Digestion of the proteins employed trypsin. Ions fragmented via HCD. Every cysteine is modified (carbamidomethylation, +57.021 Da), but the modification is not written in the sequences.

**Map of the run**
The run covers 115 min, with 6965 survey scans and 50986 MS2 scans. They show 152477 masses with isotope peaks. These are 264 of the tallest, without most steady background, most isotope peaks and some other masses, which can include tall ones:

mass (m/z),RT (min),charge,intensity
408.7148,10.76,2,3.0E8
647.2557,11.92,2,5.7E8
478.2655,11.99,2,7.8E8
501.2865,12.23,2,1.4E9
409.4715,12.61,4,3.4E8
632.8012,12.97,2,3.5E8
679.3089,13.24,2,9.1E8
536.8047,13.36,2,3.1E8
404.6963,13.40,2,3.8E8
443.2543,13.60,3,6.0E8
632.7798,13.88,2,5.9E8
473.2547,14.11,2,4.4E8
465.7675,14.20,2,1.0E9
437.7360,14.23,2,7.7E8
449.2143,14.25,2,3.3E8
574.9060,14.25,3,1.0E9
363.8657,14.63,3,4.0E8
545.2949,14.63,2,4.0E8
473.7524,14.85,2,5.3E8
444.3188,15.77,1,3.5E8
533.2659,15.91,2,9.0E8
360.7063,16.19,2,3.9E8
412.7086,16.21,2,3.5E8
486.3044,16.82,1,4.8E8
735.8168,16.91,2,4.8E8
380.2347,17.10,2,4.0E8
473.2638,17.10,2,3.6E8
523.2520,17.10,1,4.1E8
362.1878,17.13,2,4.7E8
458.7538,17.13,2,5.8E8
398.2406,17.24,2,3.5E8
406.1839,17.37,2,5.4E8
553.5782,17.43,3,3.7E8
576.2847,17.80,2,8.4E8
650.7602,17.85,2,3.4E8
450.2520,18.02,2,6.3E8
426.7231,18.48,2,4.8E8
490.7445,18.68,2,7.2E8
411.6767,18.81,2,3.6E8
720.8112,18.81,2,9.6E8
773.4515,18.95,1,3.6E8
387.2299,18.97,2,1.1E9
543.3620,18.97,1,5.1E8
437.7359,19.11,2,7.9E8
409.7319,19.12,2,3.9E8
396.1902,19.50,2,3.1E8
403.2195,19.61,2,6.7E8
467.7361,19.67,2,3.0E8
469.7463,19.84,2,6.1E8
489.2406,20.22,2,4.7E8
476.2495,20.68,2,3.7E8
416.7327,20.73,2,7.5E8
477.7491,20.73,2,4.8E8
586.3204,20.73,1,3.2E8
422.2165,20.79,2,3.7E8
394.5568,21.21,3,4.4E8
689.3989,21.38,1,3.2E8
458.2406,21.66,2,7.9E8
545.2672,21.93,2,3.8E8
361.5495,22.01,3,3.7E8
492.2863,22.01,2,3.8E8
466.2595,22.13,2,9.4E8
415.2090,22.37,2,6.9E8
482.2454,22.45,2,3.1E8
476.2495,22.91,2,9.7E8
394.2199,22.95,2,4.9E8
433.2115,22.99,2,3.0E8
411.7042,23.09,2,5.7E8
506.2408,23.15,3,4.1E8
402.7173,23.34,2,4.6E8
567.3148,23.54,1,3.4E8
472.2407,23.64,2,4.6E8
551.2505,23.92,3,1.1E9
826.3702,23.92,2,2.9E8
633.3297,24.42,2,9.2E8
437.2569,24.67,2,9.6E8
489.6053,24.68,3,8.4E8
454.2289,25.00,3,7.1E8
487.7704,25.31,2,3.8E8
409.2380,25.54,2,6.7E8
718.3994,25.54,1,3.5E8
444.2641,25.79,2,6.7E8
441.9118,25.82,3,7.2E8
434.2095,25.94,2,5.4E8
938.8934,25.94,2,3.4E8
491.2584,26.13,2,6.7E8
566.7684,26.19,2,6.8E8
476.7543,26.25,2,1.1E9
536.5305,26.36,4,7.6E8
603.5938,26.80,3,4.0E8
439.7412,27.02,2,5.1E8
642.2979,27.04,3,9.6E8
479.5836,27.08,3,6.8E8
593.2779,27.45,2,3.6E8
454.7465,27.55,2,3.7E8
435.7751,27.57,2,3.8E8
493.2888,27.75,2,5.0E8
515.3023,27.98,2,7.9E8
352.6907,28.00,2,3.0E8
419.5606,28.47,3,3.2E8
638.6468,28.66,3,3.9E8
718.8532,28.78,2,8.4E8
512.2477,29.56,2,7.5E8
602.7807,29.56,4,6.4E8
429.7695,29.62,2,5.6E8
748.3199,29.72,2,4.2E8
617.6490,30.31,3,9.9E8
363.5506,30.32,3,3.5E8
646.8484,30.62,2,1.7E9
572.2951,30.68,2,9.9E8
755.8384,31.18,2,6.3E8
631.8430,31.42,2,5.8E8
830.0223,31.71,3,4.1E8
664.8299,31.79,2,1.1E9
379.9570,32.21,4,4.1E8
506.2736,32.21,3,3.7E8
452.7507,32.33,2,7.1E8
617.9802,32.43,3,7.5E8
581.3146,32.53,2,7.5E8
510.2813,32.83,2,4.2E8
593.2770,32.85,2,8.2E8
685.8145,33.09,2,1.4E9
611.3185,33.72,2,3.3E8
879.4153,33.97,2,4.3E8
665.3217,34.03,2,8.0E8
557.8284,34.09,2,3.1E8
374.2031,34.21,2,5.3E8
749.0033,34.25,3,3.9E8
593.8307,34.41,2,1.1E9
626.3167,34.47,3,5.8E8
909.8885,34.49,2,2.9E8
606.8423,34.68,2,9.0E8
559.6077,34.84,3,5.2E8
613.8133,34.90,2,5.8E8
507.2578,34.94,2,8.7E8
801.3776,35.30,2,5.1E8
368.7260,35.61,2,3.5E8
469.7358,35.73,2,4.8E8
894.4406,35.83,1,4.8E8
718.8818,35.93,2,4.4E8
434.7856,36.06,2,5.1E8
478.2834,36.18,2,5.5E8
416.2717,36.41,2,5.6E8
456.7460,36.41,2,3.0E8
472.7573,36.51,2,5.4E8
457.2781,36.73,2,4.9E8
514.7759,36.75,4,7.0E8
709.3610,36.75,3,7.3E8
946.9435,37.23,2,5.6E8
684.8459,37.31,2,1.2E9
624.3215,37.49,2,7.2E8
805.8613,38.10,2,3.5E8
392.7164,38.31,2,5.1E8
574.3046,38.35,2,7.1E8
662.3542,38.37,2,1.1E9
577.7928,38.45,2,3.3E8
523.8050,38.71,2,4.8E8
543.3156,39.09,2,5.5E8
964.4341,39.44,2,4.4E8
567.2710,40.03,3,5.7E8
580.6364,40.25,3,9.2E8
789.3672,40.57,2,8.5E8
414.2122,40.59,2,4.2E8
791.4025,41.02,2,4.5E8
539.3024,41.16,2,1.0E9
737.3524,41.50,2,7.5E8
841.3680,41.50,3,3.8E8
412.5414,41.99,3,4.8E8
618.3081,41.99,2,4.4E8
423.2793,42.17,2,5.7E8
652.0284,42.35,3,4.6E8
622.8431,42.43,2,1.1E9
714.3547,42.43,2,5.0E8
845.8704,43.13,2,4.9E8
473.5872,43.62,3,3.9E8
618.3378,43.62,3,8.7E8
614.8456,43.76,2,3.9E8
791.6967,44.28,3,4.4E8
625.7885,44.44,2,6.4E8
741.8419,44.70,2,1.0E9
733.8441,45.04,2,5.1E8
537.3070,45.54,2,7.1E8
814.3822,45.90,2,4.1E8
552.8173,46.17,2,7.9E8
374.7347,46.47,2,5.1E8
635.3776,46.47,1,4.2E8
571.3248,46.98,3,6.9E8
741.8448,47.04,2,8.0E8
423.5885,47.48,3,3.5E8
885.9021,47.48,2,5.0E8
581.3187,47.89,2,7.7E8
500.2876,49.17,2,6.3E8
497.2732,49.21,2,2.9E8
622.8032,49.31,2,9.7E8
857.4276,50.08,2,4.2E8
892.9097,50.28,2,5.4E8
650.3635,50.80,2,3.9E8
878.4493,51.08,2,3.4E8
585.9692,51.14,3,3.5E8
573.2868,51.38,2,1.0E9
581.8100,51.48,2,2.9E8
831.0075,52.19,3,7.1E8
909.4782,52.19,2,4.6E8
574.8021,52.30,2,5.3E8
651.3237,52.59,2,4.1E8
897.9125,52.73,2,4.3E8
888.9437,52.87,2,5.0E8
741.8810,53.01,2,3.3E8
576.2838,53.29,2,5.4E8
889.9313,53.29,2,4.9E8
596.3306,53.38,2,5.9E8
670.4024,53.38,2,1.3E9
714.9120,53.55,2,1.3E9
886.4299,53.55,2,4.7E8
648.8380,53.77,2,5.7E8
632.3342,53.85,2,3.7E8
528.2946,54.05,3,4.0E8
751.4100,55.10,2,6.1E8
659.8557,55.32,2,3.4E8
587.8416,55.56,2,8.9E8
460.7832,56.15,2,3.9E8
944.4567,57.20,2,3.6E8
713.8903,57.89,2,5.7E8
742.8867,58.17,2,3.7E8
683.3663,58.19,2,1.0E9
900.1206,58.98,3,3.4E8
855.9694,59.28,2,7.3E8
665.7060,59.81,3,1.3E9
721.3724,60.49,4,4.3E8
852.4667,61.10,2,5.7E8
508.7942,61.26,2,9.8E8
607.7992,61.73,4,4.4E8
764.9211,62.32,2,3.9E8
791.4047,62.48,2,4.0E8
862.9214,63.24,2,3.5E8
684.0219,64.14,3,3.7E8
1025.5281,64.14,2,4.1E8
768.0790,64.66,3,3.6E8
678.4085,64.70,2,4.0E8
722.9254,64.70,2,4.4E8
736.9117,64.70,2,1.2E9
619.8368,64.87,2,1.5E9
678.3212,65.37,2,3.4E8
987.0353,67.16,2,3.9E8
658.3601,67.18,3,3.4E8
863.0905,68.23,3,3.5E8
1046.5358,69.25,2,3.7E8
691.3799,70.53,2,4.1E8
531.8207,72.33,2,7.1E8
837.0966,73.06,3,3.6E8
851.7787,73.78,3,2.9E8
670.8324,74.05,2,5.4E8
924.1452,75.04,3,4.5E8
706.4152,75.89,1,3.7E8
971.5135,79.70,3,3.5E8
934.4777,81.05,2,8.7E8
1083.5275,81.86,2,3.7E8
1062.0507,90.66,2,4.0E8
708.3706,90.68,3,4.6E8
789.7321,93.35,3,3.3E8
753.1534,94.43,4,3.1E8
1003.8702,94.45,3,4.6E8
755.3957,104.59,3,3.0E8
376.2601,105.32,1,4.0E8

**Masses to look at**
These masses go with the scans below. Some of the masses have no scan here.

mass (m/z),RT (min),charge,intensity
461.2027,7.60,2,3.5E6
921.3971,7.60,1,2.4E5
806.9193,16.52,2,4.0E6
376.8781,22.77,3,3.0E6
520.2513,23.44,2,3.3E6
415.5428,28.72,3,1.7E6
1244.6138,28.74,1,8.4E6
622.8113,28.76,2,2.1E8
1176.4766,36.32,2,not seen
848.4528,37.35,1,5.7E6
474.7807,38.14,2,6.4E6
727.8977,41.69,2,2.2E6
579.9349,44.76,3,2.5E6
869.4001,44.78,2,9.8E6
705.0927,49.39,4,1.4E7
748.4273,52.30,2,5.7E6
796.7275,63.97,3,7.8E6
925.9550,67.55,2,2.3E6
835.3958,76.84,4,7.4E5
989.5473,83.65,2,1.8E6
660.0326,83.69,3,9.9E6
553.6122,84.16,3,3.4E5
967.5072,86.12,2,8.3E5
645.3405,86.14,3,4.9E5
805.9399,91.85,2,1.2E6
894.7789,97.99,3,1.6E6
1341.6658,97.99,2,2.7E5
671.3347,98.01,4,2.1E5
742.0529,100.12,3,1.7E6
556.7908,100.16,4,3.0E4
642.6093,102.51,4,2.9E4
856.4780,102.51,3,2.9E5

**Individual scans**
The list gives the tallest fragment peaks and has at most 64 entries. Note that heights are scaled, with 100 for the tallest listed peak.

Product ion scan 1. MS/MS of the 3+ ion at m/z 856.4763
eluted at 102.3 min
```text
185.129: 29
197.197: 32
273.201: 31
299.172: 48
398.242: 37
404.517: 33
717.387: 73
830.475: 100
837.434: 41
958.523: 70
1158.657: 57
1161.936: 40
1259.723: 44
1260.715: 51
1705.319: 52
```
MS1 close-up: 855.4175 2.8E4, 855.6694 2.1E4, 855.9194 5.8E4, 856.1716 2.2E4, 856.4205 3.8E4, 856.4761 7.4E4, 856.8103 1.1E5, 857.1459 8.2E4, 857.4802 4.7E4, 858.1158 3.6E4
Putative IDs:
1. ALNVLDNVLDQLTSIQINSLVER: highly likely
Fragment ions: 717.387: y6, 830.475: y7, 958.523: y8, 1158.657: y10, 185.129: b2, 299.172: b3, 398.242: b4

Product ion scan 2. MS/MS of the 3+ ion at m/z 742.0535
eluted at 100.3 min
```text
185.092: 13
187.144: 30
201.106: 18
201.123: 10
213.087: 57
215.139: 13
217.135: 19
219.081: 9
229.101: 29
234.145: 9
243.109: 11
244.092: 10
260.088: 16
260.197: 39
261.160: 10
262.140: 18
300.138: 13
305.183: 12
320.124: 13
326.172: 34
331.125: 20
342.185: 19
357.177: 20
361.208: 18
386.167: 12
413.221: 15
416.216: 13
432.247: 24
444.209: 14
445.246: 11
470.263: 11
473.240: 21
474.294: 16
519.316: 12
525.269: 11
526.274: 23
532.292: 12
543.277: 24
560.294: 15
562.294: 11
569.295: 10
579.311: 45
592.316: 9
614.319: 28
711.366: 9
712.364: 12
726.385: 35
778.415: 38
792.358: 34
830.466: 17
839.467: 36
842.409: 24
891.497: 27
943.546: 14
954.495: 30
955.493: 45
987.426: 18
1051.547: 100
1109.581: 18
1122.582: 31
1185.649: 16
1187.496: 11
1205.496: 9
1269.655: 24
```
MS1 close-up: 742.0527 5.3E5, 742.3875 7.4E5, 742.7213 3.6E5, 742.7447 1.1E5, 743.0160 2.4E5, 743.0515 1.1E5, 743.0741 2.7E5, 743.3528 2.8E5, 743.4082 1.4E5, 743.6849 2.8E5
Putative IDs:
1. ASGDLVAPMLFAPDLFFGDLK: almost certain
Fragment ions: 260.197: y2, 432.247: y4, 579.311: y5, 726.385: y6, 839.467: y7, 954.495: y8, 1051.547: y9, 526.274: y9²⁺, 1122.582: y10, 1269.655: y11, 331.125: b4, 444.209: b5, 543.277: b6, 614.319: b7, 711.366: b8, 842.409: b9, 955.493: b10, 562.294: y5-NH3, 525.269: b6-H2O, 416.216: a5, 201.106: PM-CO internal, 213.087: PD internal, 229.101: PM internal, 260.088: SGD internal, 261.160: LF internal, 300.138: APM internal, 320.124: FGD internal, 326.172: PDL internal, 342.185: PML internal, 413.221: APML internal, 473.240: PDLF internal, 560.294: PMLFA internal
Probable co-eluting peptide: SPNSPMEPFMSMIMQTLASK [z=3] - 185.092: b2, 234.145: y2, 305.183: y3, 386.167: b4, 519.316: y5, 778.415: y7, 891.497: y8, 987.426: b9, 1205.496: b11

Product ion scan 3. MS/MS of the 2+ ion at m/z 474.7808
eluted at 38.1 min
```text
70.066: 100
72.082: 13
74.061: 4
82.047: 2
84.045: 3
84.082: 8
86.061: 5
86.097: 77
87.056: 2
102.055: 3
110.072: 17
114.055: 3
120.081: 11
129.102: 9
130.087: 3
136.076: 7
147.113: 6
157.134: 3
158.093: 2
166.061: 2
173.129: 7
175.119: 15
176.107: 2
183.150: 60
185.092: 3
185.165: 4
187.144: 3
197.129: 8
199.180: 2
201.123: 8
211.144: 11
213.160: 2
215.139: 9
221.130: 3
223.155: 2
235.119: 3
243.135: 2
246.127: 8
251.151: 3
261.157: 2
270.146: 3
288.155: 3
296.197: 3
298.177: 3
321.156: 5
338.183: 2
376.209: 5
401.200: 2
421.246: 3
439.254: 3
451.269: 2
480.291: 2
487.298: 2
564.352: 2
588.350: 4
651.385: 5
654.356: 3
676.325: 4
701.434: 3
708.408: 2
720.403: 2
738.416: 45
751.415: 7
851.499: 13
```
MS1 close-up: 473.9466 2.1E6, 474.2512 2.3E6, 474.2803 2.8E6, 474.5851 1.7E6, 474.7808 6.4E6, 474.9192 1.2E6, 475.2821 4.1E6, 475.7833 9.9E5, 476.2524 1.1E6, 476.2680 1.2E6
Putative IDs:
1. PISSLIYR: almost certain
Fragment ions: 175.119: y1, 338.183: y2, 451.269: y3, 564.352: y4, 651.385: y5, 738.416: y6, 851.499: y7, 211.144: b2, 298.177: b3, 158.093: y1-NH3, 321.156: y2-NH3, 720.403: y6-H2O, 183.150: a2, 173.129: IS-CO internal, 201.123: IS internal, 270.146: ISS-H2O internal, 288.155: ISS internal, 70.066: P immonium, 86.097: L/I immonium, 136.076: Y immonium

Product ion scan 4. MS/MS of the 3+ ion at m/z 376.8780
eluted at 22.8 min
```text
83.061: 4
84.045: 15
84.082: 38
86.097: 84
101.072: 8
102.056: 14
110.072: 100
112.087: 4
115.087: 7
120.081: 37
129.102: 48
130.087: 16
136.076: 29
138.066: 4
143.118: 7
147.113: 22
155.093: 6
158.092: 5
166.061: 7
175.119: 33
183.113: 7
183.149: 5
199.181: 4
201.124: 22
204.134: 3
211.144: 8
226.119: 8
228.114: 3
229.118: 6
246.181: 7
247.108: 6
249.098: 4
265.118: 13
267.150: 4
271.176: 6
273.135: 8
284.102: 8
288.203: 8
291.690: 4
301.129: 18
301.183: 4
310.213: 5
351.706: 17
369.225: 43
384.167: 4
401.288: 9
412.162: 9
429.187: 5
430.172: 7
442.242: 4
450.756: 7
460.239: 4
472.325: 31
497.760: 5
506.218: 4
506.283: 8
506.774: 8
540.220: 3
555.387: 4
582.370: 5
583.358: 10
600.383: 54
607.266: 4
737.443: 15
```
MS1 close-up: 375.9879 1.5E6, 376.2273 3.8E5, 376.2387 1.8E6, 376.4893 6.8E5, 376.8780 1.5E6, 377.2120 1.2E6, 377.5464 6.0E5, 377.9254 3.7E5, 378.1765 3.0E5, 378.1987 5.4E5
Putative IDs:
1. VEYHQALLR: almost certain
Fragment ions: 175.119: y1, 288.203: y2, 401.288: y3, 472.325: y4, 600.383: y5, 737.443: y6, 369.225: y6²⁺, 450.756: y7²⁺, 229.118: b2, 158.092: y1-NH3, 271.176: y2-NH3, 583.358: y5-NH3, 442.242: y7-NH3²⁺, 201.124: a2, 273.135: YH-CO internal, 301.129: YH internal, 412.162: EYH-H2O internal, 429.187: YHQ internal, 430.172: EYH internal, 84.045: E-H2O immonium, 86.097: L/I immonium, 101.072: Q immonium, 102.056: E immonium, 110.072: H immonium, 112.087: R-NH3 immonium, 136.076: Y immonium

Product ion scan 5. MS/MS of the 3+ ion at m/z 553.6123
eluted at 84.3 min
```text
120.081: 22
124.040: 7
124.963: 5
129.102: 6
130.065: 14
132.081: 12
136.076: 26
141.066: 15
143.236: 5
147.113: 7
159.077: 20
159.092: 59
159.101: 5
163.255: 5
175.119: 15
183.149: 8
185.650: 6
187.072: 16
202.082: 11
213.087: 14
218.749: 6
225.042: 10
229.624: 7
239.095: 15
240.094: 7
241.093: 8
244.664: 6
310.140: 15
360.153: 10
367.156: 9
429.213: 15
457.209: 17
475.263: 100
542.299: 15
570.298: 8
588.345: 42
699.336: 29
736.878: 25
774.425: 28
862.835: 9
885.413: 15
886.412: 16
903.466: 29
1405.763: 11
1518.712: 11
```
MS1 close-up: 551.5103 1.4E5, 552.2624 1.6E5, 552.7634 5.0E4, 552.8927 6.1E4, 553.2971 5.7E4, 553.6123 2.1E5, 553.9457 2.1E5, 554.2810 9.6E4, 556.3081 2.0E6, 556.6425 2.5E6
Putative IDs:
1. GEPPDFLEWLSNVR: highly likely
Fragment ions: 175.119: y1, 475.263: y4, 588.345: y5, 774.425: y6, 903.466: y7, 736.878: y12²⁺, 187.072: b2, 229.624: y4-NH3²⁺, 159.077: a2, 202.082: SN internal, 213.087: PD internal, 310.140: PPD internal, 360.153: PDF internal, 429.213: LEW internal, 457.209: PPDF internal, 542.299: LEWL internal, 699.336: PPDFLE internal, 120.081: F immonium, 159.092: W immonium

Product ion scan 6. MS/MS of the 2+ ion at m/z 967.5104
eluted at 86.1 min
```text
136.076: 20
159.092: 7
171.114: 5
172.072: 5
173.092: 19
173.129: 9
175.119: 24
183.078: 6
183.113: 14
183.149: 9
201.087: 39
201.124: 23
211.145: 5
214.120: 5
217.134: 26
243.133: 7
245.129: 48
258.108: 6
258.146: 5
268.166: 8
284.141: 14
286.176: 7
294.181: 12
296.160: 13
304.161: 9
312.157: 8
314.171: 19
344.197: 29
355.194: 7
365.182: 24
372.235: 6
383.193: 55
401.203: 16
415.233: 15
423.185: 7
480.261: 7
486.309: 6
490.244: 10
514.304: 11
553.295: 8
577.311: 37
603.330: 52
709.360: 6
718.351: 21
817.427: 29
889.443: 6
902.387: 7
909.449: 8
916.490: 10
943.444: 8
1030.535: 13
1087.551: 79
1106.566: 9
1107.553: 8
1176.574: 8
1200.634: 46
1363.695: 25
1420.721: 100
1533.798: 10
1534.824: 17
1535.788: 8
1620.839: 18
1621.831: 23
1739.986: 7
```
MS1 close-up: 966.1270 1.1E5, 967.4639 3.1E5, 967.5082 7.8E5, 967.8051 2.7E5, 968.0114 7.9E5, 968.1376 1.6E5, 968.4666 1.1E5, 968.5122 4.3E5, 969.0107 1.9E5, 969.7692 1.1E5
Putative IDs:
1. EAISIGYLGNVVDLWER: almost certain
Fragment ions: 175.119: y1, 304.161: y2, 490.244: y3, 603.330: y4, 718.351: y5, 817.427: y6, 916.490: y7, 1030.535: y8, 1087.551: y9, 1200.634: y10, 1363.695: y11, 1420.721: y12, 1533.798: y13, 1620.839: y14, 201.087: b2, 314.171: b3, 401.203: b4, 183.078: b2-H2O, 296.160: b3-H2O, 383.193: b4-H2O, 553.295: b6-H2O, 173.092: a2, 286.176: a3, 171.114: IG internal, 172.072: GN internal, 173.129: IS-CO internal, 183.113: IS-H2O internal, 201.124: IS internal, 214.120: NV internal, 258.146: SIG internal, 136.076: Y immonium, 159.092: W immonium, 1621.831: y14 iso1

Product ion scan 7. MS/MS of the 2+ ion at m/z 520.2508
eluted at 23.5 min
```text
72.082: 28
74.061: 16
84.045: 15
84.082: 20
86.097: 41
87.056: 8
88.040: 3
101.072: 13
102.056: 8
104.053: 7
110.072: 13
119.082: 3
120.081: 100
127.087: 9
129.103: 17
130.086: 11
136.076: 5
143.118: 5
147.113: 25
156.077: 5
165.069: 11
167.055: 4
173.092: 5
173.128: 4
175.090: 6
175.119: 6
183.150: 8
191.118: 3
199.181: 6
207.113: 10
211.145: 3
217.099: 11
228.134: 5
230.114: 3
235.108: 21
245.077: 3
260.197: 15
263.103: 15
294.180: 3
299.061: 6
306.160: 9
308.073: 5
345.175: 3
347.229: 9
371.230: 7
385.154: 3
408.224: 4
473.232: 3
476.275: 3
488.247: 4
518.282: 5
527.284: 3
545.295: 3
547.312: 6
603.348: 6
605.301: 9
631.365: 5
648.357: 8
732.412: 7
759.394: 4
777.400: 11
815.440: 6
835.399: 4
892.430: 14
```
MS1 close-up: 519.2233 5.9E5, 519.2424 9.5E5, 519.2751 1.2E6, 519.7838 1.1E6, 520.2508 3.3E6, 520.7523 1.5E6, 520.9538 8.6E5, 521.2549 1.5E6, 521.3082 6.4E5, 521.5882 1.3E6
Putative IDs:
1. FDETAESLK: almost certain
Fragment ions: 147.113: y1, 260.197: y2, 347.229: y3, 476.275: y4, 547.312: y5, 648.357: y6, 777.400: y7, 892.430: y8, 263.103: b2, 129.103: y1-H2O, 130.086: y1-NH3, 759.394: y7-H2O, 235.108: a2, 173.092: TA internal, 245.077: DE internal, 74.061: T immonium, 84.045: E-H2O immonium, 84.082: K-NH3 immonium, 86.097: L/I immonium, 88.040: D immonium, 102.056: E immonium, 120.081: F immonium

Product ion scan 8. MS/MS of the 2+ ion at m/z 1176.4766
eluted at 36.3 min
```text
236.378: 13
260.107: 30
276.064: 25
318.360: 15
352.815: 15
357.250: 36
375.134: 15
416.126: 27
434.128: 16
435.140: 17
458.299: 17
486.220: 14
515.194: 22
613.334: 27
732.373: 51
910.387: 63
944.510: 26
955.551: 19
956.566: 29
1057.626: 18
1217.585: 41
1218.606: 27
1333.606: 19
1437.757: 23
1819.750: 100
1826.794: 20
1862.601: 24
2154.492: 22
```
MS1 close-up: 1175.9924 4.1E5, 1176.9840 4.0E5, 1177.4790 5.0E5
Putative IDs:
1. VCDGTPDCDDGADEINCTPIK: highly likely
Fragment ions: 357.250: y3, 458.299: y4, 732.373: y6, 1217.585: y11, 1819.750: y16, 910.387: y16²⁺, 260.107: b2, 375.134: b3, 515.194: b5-H2O, 276.064: CD internal

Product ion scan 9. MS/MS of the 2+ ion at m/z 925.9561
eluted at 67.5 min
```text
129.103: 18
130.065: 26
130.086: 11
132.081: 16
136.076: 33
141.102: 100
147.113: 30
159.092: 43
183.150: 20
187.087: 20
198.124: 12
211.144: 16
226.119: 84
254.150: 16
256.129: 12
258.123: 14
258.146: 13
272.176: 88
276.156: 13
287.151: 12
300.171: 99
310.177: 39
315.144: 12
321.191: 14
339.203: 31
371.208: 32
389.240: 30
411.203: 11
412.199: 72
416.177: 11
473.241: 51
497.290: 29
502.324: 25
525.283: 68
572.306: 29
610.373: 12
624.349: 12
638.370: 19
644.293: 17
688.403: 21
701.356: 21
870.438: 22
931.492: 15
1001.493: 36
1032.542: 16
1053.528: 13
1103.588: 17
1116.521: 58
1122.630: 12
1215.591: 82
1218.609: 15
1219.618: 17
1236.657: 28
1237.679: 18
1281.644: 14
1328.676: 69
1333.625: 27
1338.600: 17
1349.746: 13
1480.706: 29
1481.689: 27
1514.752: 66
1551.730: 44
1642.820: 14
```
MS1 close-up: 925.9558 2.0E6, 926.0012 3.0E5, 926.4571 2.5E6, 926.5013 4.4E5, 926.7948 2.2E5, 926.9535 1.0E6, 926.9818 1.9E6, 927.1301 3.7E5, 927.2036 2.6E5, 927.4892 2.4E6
Putative IDs:
1. IWAFDDATNEWILEK: almost certain
Fragment ions: 147.113: y1, 276.156: y2, 389.240: y3, 502.324: y4, 688.403: y5, 931.492: y7, 1032.542: y8, 1103.588: y9, 1218.609: y10, 1333.625: y11, 1480.706: y12, 1551.730: y13, 300.171: b2, 371.208: b3, 129.103: y1-H2O, 130.086: y1-NH3, 258.146: y2-H2O, 272.176: a2, 416.177: ATNE internal, 159.092: W immonium, 1219.618: y10 iso1

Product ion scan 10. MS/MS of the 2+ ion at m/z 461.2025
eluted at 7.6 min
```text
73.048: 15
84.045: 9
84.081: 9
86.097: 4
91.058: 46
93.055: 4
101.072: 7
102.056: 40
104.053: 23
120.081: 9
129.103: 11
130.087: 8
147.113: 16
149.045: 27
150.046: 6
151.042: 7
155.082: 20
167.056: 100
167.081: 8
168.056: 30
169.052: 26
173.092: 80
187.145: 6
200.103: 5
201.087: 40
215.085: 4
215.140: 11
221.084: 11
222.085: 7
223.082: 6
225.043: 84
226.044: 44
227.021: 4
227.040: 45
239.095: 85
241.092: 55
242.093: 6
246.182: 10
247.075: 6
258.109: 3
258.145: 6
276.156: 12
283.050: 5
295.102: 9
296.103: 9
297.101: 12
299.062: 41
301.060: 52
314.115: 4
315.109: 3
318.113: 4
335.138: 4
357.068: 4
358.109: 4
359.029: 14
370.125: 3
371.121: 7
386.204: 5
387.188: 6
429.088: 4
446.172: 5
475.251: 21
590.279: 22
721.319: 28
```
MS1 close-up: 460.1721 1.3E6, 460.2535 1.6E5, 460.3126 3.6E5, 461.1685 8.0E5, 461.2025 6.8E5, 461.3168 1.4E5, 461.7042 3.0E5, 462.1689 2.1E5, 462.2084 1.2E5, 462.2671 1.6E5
Putative IDs:
1. AEMDAQEK: almost certain
Fragment ions: 147.113: y1, 276.156: y2, 475.251: y4, 590.279: y5, 721.319: y6, 201.087: b2, 129.103: y1-H2O, 130.087: y1-NH3, 258.145: y2-H2O, 386.204: y3-H2O, 387.188: y3-NH3, 314.115: b3-H2O, 173.092: a2, 318.113: MDA internal, 446.172: MDAQ internal, 84.045: E-H2O immonium, 84.081: K-NH3 immonium, 101.072: Q immonium, 102.056: E immonium, 104.053: M immonium

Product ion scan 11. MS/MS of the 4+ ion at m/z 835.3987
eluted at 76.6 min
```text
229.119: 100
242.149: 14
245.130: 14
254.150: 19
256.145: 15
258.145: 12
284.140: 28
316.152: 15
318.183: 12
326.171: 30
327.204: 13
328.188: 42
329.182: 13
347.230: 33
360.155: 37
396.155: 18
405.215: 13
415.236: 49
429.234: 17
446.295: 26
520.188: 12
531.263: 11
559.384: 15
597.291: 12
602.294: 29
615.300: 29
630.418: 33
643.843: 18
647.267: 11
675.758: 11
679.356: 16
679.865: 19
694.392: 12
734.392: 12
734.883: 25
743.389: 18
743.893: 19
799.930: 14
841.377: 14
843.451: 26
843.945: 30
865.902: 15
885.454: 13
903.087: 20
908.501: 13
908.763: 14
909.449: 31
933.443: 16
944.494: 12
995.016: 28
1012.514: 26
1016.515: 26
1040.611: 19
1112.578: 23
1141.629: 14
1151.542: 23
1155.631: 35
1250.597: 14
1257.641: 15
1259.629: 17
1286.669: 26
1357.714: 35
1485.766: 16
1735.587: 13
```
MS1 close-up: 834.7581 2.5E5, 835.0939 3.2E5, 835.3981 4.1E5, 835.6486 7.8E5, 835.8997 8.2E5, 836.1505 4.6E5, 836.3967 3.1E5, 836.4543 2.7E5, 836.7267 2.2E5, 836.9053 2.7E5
Putative IDs:
1. DLVTDAPFDCSETAMSLQAMDSSHVALVSLK: almost certain
Fragment ions: 347.230: y3, 446.295: y4, 559.384: y5, 630.418: y6, 1040.611: y10, 1155.631: y11, 1286.669: y12, 643.843: y12²⁺, 1357.714: y13, 679.356: y13²⁺, 1485.766: y14, 743.389: y14²⁺, 799.930: y15²⁺, 843.451: y16²⁺, 944.494: y18²⁺, 995.016: y19²⁺, 908.763: y25³⁺, 229.119: b2, 328.188: b3, 429.234: b4, 615.300: b6, 734.392: y14-H2O²⁺, 734.883: y14-NH3²⁺, 597.291: b6-H2O, 242.149: LQ internal, 245.130: PF internal, 316.152: VTD internal, 329.182: SLQ internal, 360.155: PFD internal, 520.188: PFDC internal, 743.893: y14²⁺ iso1, 843.945: y16²⁺ iso1

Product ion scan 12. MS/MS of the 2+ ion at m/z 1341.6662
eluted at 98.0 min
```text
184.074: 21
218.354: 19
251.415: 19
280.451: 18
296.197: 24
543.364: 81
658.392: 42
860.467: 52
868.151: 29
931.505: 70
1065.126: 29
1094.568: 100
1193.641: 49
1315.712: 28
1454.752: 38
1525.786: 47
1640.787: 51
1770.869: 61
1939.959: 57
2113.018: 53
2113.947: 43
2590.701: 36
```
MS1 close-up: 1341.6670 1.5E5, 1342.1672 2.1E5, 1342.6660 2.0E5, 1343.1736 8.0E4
Putative IDs:
1. LSLADAGDGLEDANFVYAMADAAILR: highly likely
Fragment ions: 543.364: y5, 658.392: y6, 860.467: y8, 931.505: y9, 1094.568: y10, 1193.641: y11, 1454.752: y13, 1525.786: y14, 1939.959: y18, 296.197: b3-H2O

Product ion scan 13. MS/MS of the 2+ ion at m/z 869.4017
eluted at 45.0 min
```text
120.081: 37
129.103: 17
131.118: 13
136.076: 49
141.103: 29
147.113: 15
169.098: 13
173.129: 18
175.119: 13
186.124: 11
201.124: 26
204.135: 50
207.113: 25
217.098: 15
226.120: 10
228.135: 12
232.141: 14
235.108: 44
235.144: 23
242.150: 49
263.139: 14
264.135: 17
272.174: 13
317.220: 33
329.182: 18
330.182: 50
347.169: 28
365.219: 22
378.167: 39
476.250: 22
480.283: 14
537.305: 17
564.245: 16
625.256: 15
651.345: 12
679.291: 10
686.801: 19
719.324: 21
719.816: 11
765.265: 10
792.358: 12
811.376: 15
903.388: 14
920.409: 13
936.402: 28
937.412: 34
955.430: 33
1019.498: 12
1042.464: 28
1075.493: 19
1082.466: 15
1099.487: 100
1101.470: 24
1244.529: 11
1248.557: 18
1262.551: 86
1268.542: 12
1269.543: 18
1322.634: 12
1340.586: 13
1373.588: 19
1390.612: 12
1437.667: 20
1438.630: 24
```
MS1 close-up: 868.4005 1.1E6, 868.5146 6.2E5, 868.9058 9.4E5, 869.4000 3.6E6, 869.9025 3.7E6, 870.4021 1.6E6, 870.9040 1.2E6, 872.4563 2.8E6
Putative IDs:
1. FSIQYGSGSCNGYLGK: almost certain
Fragment ions: 147.113: y1, 204.135: y2, 317.220: y3, 480.283: y4, 537.305: y5, 651.345: y6, 811.376: y7, 955.430: y9, 1042.464: y10, 1099.487: y11, 1262.551: y12, 1390.612: y13, 235.108: b2, 476.250: b4, 129.103: y1-H2O, 186.124: y2-H2O, 937.412: y9-H2O, 1082.466: y11-NH3, 1244.529: y12-H2O, 1373.588: y13-NH3, 686.801: y13-H2O²⁺, 217.098: b2-H2O, 330.182: b3-H2O, 207.113: a2, 173.129: SI-CO internal, 201.124: SI internal, 242.150: IQ internal, 329.182: SIQ internal, 120.081: F immonium, 136.076: Y immonium
Probable co-eluting peptide: LWPAGSSTPVDYDGDR [z=2] - 175.119: y1, 347.169: y3, 625.256: y5, 936.402: y8, 1268.542: y12

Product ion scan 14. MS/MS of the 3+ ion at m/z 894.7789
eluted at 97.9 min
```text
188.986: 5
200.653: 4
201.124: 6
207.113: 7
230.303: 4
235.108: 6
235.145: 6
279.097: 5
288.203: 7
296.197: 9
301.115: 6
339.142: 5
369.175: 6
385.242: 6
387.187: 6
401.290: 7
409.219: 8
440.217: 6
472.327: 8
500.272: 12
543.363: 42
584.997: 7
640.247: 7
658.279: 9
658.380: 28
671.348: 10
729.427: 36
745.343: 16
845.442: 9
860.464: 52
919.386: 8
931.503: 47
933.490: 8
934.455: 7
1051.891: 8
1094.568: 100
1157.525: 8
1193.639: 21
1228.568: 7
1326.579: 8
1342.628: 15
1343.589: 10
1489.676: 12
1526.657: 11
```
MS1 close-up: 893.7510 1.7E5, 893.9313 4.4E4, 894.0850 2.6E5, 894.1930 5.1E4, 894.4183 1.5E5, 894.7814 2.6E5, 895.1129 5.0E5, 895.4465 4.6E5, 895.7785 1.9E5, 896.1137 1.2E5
The same neutral mass as scan 12, at another charge and at about the same time. Recurring here: that scan's y5, y6, y8, y9, y10 and y11.
Putative IDs:
1. LSLADAGDGLEDANFVYAMADAAILR: almost certain
Fragment ions: 288.203: y2, 401.290: y3, 472.327: y4, 543.363: y5, 658.380: y6, 729.427: y7, 860.464: y8, 931.503: y9, 1094.568: y10, 1193.639: y11, 201.124: b2, 385.242: b4, 500.272: b5, 1157.525: b12, 1228.568: b13, 1342.628: b14, 1489.676: b15, 296.197: b3-H2O, 207.113: YA-CO internal, 235.108: YA internal, 301.115: DAN internal, 387.187: SLAD internal

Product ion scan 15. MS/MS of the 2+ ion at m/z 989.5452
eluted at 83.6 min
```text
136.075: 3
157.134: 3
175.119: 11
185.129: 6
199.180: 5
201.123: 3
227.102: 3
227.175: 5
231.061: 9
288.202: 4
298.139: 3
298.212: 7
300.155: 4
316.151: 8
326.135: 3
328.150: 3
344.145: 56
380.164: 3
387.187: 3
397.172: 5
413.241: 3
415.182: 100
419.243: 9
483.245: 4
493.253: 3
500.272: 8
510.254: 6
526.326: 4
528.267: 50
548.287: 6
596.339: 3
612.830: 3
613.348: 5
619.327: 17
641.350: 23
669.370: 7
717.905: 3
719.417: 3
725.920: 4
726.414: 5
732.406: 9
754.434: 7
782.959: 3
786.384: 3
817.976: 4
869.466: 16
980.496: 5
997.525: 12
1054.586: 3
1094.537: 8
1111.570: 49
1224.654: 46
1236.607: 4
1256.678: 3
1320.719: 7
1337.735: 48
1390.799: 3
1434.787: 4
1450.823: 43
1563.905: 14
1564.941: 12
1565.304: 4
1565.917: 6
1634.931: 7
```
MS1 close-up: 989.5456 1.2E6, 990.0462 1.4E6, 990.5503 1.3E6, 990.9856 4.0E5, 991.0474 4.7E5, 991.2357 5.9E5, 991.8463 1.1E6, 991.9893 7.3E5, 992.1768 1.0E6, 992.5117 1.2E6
Putative IDs:
1. DDIAIILINQHIAEMIR: almost certain
Fragment ions: 175.119: y1, 288.202: y2, 419.243: y3, 548.287: y4, 619.327: y5, 732.406: y6, 869.466: y7, 997.525: y8, 1111.570: y9, 1224.654: y10, 612.830: y10²⁺, 1337.735: y11, 669.370: y11²⁺, 1450.823: y12, 725.920: y12²⁺, 1563.905: y13, 1634.931: y14, 817.976: y14²⁺, 231.061: b2, 344.145: b3, 415.182: b4, 528.267: b5, 641.350: b6, 754.434: b7, 980.496: y8-NH3, 1094.537: y9-NH3, 1320.719: y11-NH3, 326.135: b3-H2O, 397.172: b4-H2O, 510.254: b5-H2O, 316.151: a3, 387.187: a4, 500.272: a5, 157.134: IA-CO internal, 185.129: IA internal, 199.180: II-CO internal, 227.175: II internal, 298.212: IAI internal, 300.155: DIA internal, 413.241: DIAI internal, 493.253: INQH internal

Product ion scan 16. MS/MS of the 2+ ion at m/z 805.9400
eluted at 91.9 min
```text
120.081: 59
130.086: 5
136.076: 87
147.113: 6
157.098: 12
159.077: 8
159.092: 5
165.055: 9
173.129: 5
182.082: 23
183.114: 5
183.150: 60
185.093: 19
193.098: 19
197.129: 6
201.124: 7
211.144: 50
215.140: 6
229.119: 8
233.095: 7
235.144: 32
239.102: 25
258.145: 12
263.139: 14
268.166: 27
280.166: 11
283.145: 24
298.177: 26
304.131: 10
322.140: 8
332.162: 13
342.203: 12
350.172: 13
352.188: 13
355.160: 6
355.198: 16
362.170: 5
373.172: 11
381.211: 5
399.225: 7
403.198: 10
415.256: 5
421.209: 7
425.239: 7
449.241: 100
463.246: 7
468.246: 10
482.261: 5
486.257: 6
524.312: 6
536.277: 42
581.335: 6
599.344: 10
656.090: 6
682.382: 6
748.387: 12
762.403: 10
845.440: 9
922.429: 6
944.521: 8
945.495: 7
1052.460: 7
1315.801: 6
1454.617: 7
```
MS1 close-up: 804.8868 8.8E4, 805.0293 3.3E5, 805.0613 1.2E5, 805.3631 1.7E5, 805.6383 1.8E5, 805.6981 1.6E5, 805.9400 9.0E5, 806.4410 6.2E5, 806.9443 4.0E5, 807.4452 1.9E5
Putative IDs:
1. VYSAVDLLTLSPLGY: almost certain
Fragment ions: 182.082: y1, 239.102: y2, 352.188: y3, 449.241: y4, 536.277: y5, 263.139: b2, 350.172: b3, 421.209: b4, 748.387: b7, 332.162: b3-H2O, 403.198: b4-H2O, 235.144: a2, 258.145: SAV internal, 268.166: PLG internal, 280.166: LSP-H2O internal, 298.177: LSP internal, 304.131: YSA-H2O internal, 322.140: YSA internal, 342.203: DLL internal, 355.198: SPLG internal, 373.172: SAVD internal, 399.225: AVDL internal, 415.256: LTLS internal, 136.076: Y immonium

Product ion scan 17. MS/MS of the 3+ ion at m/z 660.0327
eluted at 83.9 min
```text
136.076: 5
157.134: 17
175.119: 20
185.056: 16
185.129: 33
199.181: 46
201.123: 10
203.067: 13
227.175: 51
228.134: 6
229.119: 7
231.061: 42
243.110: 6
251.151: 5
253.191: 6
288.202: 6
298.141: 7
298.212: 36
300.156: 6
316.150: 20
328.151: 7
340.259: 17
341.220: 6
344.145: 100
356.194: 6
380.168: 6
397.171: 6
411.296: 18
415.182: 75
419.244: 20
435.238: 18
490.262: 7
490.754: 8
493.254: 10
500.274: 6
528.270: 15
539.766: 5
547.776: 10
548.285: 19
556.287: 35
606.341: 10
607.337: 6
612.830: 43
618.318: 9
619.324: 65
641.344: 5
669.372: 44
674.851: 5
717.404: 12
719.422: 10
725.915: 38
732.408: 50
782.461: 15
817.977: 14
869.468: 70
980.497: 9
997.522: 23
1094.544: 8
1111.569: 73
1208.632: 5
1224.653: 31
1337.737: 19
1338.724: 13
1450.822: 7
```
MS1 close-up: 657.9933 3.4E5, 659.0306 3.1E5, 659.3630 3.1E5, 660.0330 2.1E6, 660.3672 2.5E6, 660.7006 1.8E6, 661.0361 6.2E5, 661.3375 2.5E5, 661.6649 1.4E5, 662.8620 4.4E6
Same neutral mass as scan 15, at another charge and at about the same time. The peaks in common include scan 15's y9, y10, y10²⁺, y11, y11²⁺, y12, y12²⁺ and y14²⁺.
Putative IDs:
1. DDIAIILINQHIAEMIR: almost certain
Fragment ions: 175.119: y1, 288.202: y2, 419.244: y3, 548.285: y4, 619.324: y5, 732.408: y6, 869.468: y7, 435.238: y7²⁺, 997.522: y8, 1111.569: y9, 556.287: y9²⁺, 1224.653: y10, 612.830: y10²⁺, 1337.737: y11, 669.372: y11²⁺, 1450.822: y12, 725.915: y12²⁺, 782.461: y13²⁺, 817.977: y14²⁺, 231.061: b2, 344.145: b3, 415.182: b4, 528.270: b5, 980.497: y8-NH3, 490.262: y8-H2O²⁺, 490.754: y8-NH3²⁺, 1094.544: y9-NH3, 547.776: y9-NH3²⁺, 717.404: y12-NH3²⁺, 397.171: b4-H2O, 203.067: a2, 316.150: a3, 500.274: a5, 157.134: IA-CO internal, 185.129: IA internal, 199.181: II-CO internal, 201.123: DI-CO internal, 227.175: II internal, 228.134: IN internal, 229.119: DI internal, 243.110: NQ internal, 251.151: HI internal, 298.212: IAI internal, 300.156: DIA internal, 340.259: IIL internal, 341.220: LIN internal, 356.194: INQ internal, 380.168: NQH internal, 411.296: IAII internal, 493.254: INQH internal

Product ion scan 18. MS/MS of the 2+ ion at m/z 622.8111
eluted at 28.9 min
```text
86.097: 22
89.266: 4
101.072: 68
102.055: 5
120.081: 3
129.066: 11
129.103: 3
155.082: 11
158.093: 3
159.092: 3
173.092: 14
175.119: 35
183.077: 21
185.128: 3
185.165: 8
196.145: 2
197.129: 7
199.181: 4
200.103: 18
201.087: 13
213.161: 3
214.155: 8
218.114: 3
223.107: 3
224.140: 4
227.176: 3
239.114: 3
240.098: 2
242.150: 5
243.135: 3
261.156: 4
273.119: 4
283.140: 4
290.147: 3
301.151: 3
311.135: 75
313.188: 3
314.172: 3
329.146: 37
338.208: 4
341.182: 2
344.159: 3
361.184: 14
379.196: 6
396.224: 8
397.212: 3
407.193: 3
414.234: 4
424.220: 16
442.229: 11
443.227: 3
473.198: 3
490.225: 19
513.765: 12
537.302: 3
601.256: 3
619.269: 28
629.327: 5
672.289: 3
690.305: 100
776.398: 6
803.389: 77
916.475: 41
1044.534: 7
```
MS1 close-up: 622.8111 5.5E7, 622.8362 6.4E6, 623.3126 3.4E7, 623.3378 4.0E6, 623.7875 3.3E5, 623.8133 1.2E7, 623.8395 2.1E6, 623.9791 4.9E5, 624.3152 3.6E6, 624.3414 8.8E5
Putative IDs:
1. EAQLLAEEADR: almost certain
Fragment ions: 175.119: y1, 290.147: y2, 361.184: y3, 490.225: y4, 619.269: y5, 690.305: y6, 803.389: y7, 916.475: y8, 1044.534: y9, 201.087: b2, 329.146: b3, 442.229: b4, 158.093: y1-NH3, 273.119: y2-NH3, 344.159: y3-NH3, 473.198: y4-NH3, 601.256: y5-H2O, 513.765: y9-H2O²⁺, 183.077: b2-H2O, 311.135: b3-H2O, 424.220: b4-H2O, 537.302: b5-H2O, 102.055: a1, 173.092: a2, 301.151: a3, 414.234: a4, 185.128: LA internal, 199.181: LL-CO internal, 200.103: AQ internal, 214.155: QL-CO internal, 227.176: LL internal, 242.150: QL internal, 313.188: AQL internal, 314.172: LAE internal, 86.097: L/I immonium, 101.072: Q immonium

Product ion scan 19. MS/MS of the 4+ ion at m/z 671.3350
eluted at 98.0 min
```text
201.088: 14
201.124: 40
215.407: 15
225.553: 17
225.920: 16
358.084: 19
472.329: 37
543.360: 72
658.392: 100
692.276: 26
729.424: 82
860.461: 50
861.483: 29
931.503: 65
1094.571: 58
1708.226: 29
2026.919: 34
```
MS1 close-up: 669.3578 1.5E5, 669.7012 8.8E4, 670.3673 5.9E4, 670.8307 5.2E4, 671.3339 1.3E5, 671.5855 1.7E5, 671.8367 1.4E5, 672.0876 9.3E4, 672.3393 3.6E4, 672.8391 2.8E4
The same neutral mass as scan 14, at another charge and at about the same time. Shared peaks include that scan's b2, y4, y5, y6, y7, y8, y9 and y10.
Putative IDs:
1. LSLADAGDGLEDANFVYAMADAAILR: highly likely
Fragment ions: 472.329: y4, 543.360: y5, 658.392: y6, 729.424: y7, 860.461: y8, 931.503: y9, 1094.571: y10, 201.124: b2

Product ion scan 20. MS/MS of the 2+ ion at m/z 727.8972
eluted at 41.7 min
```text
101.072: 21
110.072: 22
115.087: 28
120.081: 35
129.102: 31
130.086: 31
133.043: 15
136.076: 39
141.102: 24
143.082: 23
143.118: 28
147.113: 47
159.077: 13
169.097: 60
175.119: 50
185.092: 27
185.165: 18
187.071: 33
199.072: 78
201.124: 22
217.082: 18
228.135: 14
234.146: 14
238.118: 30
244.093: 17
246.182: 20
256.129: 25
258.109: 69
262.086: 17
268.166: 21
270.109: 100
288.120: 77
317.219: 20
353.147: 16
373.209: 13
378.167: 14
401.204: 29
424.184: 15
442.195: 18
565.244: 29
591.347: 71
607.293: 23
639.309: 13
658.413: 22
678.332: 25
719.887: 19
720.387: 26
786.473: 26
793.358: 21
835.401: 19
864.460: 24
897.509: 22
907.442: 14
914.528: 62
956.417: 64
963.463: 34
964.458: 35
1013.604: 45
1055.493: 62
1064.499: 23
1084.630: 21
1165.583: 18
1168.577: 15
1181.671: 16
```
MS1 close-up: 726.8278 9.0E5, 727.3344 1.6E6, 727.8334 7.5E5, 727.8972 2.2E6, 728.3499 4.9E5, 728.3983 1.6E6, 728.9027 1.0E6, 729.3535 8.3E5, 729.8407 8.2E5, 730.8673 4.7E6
Putative IDs:
1. ADSPAVQQDLLAVK: almost certain
Fragment ions: 147.113: y1, 246.182: y2, 317.219: y3, 658.413: y6, 786.473: y7, 914.528: y8, 1013.604: y9, 1084.630: y10, 1181.671: y11, 591.347: y11²⁺, 187.071: b2, 442.195: b5, 129.102: y1-H2O, 130.086: y1-NH3, 897.509: y8-NH3, 353.147: b4-H2O, 424.184: b5-H2O, 159.077: a2, 238.118: SPA-H2O internal, 256.129: SPA internal, 268.166: PAV internal, 639.309: PAVQQD internal, 101.072: Q immonium

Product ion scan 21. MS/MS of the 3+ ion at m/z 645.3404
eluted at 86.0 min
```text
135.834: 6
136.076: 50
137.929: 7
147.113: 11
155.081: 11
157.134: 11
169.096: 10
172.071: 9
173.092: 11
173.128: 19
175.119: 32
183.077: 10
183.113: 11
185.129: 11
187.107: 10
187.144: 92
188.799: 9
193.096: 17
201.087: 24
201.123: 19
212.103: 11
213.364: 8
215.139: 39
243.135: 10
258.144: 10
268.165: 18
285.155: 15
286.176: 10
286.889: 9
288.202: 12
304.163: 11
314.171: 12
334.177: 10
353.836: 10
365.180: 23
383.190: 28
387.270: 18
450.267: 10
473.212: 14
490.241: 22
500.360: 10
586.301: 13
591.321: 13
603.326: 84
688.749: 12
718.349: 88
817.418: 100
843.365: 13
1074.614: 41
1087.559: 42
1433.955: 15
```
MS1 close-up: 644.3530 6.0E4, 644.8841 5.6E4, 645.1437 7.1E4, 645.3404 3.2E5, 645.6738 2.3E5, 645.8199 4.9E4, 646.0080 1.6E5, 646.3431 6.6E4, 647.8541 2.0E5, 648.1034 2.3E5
The same neutral mass as scan 6, in a different charge state and at about the same time. Recurring here: scan 6's b3, y1, y2, y3, y4, y5, y6 and y9.
Putative IDs:
1. EAISIGYLGNVVDLWER: almost certain
Fragment ions: 175.119: y1, 304.163: y2, 490.241: y3, 603.326: y4, 718.349: y5, 817.418: y6, 1087.559: y9, 201.087: b2, 314.171: b3, 473.212: y3-NH3, 586.301: y4-NH3, 183.077: b2-H2O, 383.190: b4-H2O, 173.092: a2, 286.176: a3, 157.134: AI-CO internal, 172.071: GN internal, 173.128: IS-CO internal, 183.113: IS-H2O internal, 185.129: AI internal, 201.123: IS internal, 258.144: SIG internal, 285.155: LGN internal, 334.177: IGY internal, 136.076: Y immonium

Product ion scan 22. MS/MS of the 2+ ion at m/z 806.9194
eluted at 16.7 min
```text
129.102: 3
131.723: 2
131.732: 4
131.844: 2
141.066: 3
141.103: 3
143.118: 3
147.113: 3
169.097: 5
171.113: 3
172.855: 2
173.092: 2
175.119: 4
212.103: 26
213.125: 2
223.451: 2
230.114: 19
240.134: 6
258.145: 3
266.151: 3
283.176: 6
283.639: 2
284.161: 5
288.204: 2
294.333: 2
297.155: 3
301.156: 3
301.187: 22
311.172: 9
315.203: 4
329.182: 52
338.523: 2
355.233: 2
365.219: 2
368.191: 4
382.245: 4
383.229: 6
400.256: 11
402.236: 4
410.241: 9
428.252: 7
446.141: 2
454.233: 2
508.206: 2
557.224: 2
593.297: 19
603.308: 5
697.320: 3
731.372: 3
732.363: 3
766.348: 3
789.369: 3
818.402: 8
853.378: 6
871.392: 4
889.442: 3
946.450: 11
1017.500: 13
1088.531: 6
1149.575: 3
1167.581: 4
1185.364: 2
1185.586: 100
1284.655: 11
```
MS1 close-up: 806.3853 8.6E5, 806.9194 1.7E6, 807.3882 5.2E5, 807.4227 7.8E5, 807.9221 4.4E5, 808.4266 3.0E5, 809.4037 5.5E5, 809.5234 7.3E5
Putative IDs:
1. GTAVVPAAGASQGGSSPAK: almost certain
Fragment ions: 147.113: y1, 315.203: y3, 402.236: y4, 603.308: y7, 731.372: y8, 818.402: y9, 889.442: y10, 946.450: y11, 1017.500: y12, 1088.531: y13, 1185.586: y14, 593.297: y14²⁺, 1284.655: y15, 230.114: b3, 329.182: b4, 428.252: b5, 129.102: y1-H2O, 1167.581: y14-H2O, 141.066: b2-H2O, 212.103: b3-H2O, 311.172: b4-H2O, 410.241: b5-H2O, 301.187: a4, 400.256: a5, 141.103: PA-CO internal, 143.118: AV-CO internal, 169.097: PA internal, 171.113: AV internal, 173.092: TA internal, 240.134: PAA internal, 297.155: PAAG internal, 368.191: PAAGA internal

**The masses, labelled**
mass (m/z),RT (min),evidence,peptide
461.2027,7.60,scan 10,AEMDAQEK
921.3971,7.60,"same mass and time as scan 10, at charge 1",AEMDAQEK
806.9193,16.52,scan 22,GTAVVPAAGASQGGSSPAK
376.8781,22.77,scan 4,VEYHQALLR
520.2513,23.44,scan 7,FDETAESLK
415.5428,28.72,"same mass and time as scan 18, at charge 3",EAQLLAEEADR
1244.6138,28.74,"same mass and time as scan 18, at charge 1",EAQLLAEEADR
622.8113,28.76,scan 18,EAQLLAEEADR
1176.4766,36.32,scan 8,VCDGTPDCDDGADEINCTPIK
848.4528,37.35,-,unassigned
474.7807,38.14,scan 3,PISSLIYR
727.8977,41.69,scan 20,ADSPAVQQDLLAVK
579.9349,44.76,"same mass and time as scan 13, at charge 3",FSIQYGSGSCNGYLGK
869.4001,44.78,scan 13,FSIQYGSGSCNGYLGK
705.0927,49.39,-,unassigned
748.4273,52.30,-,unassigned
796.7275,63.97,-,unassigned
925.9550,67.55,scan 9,IWAFDDATNEWILEK
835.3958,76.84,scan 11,DLVTDAPFDCSETAMSLQAMDSSHVALVSLK
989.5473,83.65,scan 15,DDIAIILINQHIAEMIR
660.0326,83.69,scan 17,DDIAIILINQHIAEMIR
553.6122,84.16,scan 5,GEPPDFLEWLSNVR
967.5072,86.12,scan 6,EAISIGYLGNVVDLWER
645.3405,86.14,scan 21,EAISIGYLGNVVDLWER
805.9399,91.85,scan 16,VYSAVDLLTLSPLGY
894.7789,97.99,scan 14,LSLADAGDGLEDANFVYAMADAAILR
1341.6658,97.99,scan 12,LSLADAGDGLEDANFVYAMADAAILR
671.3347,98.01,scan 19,LSLADAGDGLEDANFVYAMADAAILR
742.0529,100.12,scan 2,ASGDLVAPMLFAPDLFFGDLK
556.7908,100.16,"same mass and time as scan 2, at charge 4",ASGDLVAPMLFAPDLFFGDLK
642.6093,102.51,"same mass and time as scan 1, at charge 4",ALNVLDNVLDQLTSIQINSLVER
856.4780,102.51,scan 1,ALNVLDNVLDQLTSIQINSLVER